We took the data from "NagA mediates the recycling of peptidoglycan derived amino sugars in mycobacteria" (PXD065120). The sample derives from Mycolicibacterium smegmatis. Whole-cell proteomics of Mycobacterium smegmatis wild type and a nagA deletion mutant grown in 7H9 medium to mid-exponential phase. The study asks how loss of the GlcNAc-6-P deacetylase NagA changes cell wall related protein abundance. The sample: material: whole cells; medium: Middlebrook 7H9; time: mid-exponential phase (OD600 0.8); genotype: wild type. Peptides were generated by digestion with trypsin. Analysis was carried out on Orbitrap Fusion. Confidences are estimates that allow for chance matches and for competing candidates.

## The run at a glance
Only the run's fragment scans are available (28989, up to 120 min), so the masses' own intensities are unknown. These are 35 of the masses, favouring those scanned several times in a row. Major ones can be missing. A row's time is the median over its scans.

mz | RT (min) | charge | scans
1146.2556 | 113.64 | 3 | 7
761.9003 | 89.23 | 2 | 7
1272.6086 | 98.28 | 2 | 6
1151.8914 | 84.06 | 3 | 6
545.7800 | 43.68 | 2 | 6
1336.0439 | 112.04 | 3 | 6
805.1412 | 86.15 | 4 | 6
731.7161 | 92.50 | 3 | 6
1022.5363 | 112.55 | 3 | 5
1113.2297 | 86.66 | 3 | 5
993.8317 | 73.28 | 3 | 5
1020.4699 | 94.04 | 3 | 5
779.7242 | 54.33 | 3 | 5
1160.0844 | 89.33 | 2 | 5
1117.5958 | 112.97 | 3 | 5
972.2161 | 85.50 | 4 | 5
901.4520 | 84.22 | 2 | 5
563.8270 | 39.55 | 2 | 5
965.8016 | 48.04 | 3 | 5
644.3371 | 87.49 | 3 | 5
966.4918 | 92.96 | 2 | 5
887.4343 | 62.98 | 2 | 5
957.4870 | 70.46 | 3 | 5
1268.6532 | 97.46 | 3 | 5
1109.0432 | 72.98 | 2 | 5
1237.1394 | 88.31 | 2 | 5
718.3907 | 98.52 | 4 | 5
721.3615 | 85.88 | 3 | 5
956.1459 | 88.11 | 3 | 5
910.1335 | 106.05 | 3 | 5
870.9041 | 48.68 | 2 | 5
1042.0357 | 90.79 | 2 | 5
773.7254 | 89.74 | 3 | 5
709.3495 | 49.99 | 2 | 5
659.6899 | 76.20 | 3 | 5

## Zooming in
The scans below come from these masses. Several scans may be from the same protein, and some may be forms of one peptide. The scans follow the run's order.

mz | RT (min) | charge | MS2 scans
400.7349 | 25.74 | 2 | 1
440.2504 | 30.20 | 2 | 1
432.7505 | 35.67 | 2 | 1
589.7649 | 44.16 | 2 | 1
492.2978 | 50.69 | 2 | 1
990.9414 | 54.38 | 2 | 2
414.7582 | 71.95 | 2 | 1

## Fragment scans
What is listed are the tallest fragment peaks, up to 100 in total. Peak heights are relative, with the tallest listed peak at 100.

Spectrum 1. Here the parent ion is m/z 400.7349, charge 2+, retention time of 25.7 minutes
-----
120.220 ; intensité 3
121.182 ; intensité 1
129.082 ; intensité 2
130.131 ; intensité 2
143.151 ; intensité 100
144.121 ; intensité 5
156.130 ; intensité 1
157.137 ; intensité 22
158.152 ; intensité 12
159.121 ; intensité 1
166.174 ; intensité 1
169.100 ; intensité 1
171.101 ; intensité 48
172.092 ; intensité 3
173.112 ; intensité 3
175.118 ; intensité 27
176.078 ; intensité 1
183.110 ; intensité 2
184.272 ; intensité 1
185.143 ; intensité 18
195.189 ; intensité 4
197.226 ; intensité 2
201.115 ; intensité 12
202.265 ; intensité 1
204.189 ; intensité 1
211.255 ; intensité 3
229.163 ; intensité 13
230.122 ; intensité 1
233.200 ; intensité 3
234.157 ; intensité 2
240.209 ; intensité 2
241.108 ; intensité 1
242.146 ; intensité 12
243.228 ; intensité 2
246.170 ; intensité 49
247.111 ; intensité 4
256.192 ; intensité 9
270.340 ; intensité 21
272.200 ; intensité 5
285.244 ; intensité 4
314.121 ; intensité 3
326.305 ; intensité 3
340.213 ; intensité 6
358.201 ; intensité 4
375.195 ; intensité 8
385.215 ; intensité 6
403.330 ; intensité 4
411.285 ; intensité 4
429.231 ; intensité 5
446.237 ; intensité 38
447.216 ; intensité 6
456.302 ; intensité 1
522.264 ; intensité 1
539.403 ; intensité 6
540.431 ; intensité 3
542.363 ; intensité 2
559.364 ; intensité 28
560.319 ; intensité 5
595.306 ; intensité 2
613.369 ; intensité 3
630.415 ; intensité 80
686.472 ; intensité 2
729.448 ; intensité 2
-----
Peptide candidates:
#1 AVALAEAR | 90%
Ion assignments: 175.12 [y1], 375.20 [y3], 446.24 [y4], 729.45 [y7], 242.15 [b3]

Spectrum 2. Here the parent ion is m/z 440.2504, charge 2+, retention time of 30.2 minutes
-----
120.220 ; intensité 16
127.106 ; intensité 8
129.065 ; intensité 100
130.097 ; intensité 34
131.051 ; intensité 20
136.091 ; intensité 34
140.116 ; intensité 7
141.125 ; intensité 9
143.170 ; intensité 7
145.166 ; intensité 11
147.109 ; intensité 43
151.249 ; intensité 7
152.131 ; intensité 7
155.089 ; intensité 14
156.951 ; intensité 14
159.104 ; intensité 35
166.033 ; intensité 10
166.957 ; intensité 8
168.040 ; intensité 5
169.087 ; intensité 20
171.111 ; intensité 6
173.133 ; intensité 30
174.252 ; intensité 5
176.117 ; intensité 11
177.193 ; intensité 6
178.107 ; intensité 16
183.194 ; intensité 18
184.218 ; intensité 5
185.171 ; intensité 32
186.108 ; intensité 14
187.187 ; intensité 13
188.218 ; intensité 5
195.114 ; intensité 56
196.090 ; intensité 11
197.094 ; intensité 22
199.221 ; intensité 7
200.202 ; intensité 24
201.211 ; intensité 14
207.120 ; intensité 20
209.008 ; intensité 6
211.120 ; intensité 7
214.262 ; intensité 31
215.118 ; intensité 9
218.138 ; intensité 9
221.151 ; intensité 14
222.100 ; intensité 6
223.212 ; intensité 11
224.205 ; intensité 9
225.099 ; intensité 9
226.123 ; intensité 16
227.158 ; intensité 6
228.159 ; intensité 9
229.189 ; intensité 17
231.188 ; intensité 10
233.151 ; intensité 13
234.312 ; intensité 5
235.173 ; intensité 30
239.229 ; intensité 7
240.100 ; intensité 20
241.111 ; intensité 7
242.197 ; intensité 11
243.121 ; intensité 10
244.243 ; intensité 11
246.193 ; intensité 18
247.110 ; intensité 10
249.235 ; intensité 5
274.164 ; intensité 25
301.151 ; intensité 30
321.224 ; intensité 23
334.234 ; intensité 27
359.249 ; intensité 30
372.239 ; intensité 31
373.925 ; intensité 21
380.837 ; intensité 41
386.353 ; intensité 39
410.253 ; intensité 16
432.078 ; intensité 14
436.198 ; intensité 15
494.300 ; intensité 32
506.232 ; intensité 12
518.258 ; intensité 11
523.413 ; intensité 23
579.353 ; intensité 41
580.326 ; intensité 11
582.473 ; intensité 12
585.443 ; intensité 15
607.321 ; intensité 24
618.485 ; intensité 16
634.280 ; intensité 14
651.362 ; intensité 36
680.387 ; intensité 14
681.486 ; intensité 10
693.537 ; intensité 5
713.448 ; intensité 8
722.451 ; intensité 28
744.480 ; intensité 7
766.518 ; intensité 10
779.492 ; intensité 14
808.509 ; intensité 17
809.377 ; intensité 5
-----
Peptide candidates:
#1 AGATGYLVK | 90%
Ion assignments: 147.11 [y1], 359.25 [y3], 579.35 [y5], 680.39 [y6], 129.07 [b2], 301.15 [b4]

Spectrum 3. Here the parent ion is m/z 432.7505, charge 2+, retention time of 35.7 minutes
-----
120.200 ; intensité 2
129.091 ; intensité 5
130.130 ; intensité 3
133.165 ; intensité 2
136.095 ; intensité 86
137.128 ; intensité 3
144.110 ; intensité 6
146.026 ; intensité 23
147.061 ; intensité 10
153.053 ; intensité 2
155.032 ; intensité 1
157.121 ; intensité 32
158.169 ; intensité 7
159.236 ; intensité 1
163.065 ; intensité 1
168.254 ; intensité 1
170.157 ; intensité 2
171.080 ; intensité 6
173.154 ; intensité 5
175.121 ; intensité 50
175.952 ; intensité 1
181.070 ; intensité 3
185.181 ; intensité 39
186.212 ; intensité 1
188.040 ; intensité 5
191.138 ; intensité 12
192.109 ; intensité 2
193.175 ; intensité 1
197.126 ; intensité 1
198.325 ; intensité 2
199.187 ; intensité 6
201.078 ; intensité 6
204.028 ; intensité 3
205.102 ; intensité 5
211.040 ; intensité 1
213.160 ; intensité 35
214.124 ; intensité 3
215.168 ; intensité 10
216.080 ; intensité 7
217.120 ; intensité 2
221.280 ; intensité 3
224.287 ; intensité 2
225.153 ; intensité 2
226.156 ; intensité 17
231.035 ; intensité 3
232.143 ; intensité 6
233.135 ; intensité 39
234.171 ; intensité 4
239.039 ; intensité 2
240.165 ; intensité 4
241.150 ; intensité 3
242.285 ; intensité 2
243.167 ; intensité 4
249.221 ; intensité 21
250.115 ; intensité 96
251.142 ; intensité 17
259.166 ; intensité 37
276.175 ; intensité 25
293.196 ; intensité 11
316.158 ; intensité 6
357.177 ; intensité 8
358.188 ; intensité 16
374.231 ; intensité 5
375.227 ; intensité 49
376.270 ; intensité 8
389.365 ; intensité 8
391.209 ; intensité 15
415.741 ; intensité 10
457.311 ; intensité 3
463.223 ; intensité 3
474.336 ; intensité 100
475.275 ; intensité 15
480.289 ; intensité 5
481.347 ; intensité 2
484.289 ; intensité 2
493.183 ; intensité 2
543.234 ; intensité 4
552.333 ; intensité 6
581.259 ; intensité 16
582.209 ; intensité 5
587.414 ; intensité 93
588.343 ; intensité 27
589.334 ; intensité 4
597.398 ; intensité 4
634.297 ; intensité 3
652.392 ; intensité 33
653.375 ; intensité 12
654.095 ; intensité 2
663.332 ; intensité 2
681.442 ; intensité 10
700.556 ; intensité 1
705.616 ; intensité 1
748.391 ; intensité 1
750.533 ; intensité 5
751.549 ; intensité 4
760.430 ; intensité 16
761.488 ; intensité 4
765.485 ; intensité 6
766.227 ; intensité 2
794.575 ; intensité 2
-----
Peptide candidates:
#1 NYLVVTR | 99%
Ion assignments: 175.12 [y1], 276.18 [y2], 375.23 [y3], 587.41 [y5], 391.21 [b3], 589.33 [b5], 250.12 [a2]

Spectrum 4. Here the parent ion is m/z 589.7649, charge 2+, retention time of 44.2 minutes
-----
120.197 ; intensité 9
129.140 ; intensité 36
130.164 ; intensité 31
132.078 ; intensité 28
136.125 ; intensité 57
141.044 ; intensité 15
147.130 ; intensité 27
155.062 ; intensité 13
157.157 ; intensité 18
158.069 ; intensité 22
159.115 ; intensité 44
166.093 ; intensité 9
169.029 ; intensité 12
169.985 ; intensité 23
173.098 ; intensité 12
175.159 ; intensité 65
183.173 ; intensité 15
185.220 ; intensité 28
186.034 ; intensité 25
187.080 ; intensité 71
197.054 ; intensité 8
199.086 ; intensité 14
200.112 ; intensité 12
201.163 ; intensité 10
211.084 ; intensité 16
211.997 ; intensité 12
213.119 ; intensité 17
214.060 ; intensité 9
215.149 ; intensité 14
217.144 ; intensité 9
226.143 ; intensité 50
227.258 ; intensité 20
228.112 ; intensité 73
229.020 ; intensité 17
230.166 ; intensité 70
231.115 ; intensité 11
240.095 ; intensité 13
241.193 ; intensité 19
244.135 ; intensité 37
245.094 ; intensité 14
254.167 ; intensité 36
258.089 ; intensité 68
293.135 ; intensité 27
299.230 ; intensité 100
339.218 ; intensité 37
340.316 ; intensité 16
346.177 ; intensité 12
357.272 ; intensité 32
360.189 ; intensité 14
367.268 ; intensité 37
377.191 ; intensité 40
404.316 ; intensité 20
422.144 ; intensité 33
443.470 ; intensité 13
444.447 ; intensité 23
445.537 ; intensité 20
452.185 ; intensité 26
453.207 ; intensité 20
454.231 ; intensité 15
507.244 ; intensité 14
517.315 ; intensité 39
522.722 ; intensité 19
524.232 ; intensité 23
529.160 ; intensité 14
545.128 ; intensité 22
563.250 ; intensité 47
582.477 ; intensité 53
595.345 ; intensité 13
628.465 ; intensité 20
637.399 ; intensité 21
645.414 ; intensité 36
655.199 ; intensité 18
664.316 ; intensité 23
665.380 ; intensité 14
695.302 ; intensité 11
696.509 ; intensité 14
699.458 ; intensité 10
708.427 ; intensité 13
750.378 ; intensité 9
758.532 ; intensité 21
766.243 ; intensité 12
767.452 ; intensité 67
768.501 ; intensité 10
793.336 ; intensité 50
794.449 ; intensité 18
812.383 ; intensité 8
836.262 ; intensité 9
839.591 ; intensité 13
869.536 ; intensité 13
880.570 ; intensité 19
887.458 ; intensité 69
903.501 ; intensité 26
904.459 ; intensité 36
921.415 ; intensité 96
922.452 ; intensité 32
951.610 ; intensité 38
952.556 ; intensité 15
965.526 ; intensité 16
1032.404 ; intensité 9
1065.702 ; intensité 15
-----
Peptide candidates:
#1 AWQETWSDR | 90%
Ion assignments: 377.19 [y3], 563.25 [y4], 664.32 [y5], 793.34 [y6], 921.42 [y7], 452.19 [y7-H2O++]

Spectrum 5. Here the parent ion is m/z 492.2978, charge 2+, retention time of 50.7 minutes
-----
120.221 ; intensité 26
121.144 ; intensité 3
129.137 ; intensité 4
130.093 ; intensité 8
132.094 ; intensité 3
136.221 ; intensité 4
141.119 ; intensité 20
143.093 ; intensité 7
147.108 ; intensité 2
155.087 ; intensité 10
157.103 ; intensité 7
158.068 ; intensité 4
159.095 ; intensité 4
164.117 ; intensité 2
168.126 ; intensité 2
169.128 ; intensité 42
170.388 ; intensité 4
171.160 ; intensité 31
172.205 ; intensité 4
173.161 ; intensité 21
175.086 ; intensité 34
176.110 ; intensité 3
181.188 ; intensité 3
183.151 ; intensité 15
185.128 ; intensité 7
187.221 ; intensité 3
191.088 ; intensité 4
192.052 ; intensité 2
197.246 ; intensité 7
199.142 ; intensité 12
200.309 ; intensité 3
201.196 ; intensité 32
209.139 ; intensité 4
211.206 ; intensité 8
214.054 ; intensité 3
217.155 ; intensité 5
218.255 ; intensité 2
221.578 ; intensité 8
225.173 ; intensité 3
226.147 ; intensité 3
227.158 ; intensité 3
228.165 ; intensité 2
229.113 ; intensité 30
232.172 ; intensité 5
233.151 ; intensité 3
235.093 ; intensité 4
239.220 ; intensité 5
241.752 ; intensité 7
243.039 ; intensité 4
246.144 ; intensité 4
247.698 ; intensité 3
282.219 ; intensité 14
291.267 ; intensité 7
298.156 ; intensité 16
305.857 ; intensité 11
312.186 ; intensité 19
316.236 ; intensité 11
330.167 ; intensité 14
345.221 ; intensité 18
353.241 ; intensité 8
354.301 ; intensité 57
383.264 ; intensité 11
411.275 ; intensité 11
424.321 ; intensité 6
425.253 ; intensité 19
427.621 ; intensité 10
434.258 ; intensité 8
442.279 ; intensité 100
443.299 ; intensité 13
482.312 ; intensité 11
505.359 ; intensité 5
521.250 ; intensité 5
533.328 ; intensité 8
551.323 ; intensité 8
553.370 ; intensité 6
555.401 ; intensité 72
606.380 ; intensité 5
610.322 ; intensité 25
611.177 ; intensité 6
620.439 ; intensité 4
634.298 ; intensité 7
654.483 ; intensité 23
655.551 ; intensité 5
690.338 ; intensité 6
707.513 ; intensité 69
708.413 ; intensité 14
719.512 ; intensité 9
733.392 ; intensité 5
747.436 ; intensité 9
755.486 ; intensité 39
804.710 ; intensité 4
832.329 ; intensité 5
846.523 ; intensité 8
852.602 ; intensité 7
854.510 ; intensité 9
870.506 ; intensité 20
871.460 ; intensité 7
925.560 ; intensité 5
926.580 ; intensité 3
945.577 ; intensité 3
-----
Peptide candidates:
#1 LDTVLPVAR | 99%
Ion assignments: 345.22 [y3], 442.28 [y4], 755.49 [y7], 870.51 [y8], 229.11 [b2], 330.17 [b3], 425.25 [y4-NH3]

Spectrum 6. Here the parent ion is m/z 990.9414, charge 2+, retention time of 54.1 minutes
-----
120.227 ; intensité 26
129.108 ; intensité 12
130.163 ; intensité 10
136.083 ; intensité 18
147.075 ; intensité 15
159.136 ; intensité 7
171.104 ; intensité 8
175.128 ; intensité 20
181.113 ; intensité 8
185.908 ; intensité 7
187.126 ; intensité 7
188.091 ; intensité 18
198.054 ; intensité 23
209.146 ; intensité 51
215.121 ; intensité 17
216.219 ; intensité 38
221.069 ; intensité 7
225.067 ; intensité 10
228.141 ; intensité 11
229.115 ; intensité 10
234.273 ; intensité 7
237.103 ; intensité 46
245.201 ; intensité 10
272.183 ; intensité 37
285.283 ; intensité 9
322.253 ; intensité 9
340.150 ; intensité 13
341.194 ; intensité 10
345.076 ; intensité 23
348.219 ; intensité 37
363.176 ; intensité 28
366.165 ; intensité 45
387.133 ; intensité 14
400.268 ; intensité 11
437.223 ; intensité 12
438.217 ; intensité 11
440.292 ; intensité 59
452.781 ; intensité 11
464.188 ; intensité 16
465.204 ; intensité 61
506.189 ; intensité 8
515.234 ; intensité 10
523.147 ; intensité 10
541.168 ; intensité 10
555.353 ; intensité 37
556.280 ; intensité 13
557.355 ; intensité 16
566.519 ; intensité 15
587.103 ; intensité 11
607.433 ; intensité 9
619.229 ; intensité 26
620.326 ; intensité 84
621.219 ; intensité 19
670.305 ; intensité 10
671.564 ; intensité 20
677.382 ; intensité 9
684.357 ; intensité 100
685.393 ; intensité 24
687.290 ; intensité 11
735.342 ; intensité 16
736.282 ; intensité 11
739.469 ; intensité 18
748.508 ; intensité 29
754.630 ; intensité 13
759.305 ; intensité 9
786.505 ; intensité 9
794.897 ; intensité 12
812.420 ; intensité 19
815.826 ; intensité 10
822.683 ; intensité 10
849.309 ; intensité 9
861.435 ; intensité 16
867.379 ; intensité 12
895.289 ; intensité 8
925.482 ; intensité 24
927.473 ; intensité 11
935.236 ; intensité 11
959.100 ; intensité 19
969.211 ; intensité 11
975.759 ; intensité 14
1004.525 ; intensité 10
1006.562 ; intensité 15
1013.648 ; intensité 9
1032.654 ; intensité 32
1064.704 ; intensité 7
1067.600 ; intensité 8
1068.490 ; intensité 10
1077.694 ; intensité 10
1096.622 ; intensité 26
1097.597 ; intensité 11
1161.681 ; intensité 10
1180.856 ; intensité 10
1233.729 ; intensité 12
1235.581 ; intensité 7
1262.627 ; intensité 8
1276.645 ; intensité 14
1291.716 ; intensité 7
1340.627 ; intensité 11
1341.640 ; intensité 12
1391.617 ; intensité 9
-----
Peptide candidates:
#1 NTFYDDEGNLQPM[Oxidation]PAPR | 90%
Ion assignments: 272.18 [y2], 684.36 [y6], 812.42 [y7], 925.48 [y8], 1340.63 [y12], 363.18 [b3], 1276.65 [y12-CH4SO], 1341.64 [y12 isotope]

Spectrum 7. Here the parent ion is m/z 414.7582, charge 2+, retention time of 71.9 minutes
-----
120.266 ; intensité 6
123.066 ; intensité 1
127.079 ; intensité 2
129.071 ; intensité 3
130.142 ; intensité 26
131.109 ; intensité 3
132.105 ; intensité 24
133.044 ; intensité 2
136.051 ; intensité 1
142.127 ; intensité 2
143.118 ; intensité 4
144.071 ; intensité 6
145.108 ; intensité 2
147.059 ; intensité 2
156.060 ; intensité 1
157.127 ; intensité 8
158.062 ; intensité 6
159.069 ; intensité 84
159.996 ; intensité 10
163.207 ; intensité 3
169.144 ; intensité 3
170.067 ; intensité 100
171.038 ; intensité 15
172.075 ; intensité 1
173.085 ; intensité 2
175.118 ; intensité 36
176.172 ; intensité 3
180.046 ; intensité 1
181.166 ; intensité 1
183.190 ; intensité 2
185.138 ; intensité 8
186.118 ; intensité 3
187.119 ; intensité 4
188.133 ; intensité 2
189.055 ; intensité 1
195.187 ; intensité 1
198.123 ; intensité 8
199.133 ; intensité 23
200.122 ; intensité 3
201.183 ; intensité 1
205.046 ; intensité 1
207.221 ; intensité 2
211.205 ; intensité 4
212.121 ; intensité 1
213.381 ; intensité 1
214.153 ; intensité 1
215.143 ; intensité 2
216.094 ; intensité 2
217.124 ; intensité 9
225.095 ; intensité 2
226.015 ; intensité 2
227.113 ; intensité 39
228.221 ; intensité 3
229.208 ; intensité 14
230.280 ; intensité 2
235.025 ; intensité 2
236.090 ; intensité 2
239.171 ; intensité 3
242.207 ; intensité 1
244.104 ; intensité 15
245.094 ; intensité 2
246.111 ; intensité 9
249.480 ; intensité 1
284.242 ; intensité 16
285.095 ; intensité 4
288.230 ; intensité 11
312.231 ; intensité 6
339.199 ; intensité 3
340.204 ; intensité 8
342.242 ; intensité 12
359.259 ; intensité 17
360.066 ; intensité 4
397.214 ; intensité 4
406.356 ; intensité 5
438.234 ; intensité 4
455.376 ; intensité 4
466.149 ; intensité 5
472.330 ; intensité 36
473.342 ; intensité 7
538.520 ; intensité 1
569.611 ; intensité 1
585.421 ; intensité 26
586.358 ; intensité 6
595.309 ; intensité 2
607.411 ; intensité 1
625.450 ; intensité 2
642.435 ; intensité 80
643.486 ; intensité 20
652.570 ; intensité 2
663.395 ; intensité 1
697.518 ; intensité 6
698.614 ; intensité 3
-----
Peptide candidates:
#1 WGLLLAR | 99%
Ion assignments: 175.12 [y1], 472.33 [y4], 585.42 [y5], 642.44 [y6], 244.10 [b2]

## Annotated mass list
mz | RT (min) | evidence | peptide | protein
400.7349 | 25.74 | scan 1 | AVALAEAR | glyA
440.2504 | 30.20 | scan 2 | AGATGYLVK | DNA-binding response regulator, LuxR family protein (A0QXB5)
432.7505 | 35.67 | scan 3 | NYLVVTR | desA2
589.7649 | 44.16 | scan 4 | AWQETWSDR | leuS
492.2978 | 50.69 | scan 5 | LDTVLPVAR | Ectoine hydroxylase (I7GAT4)
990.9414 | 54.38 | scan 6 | NTFYDDEGNLQPM[Oxidation]PAPR | Alpha-methylacyl-CoA racemase (I7GEX0)
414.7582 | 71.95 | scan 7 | WGLLLAR | Acyl-CoA dehydrogenase (I7GB42)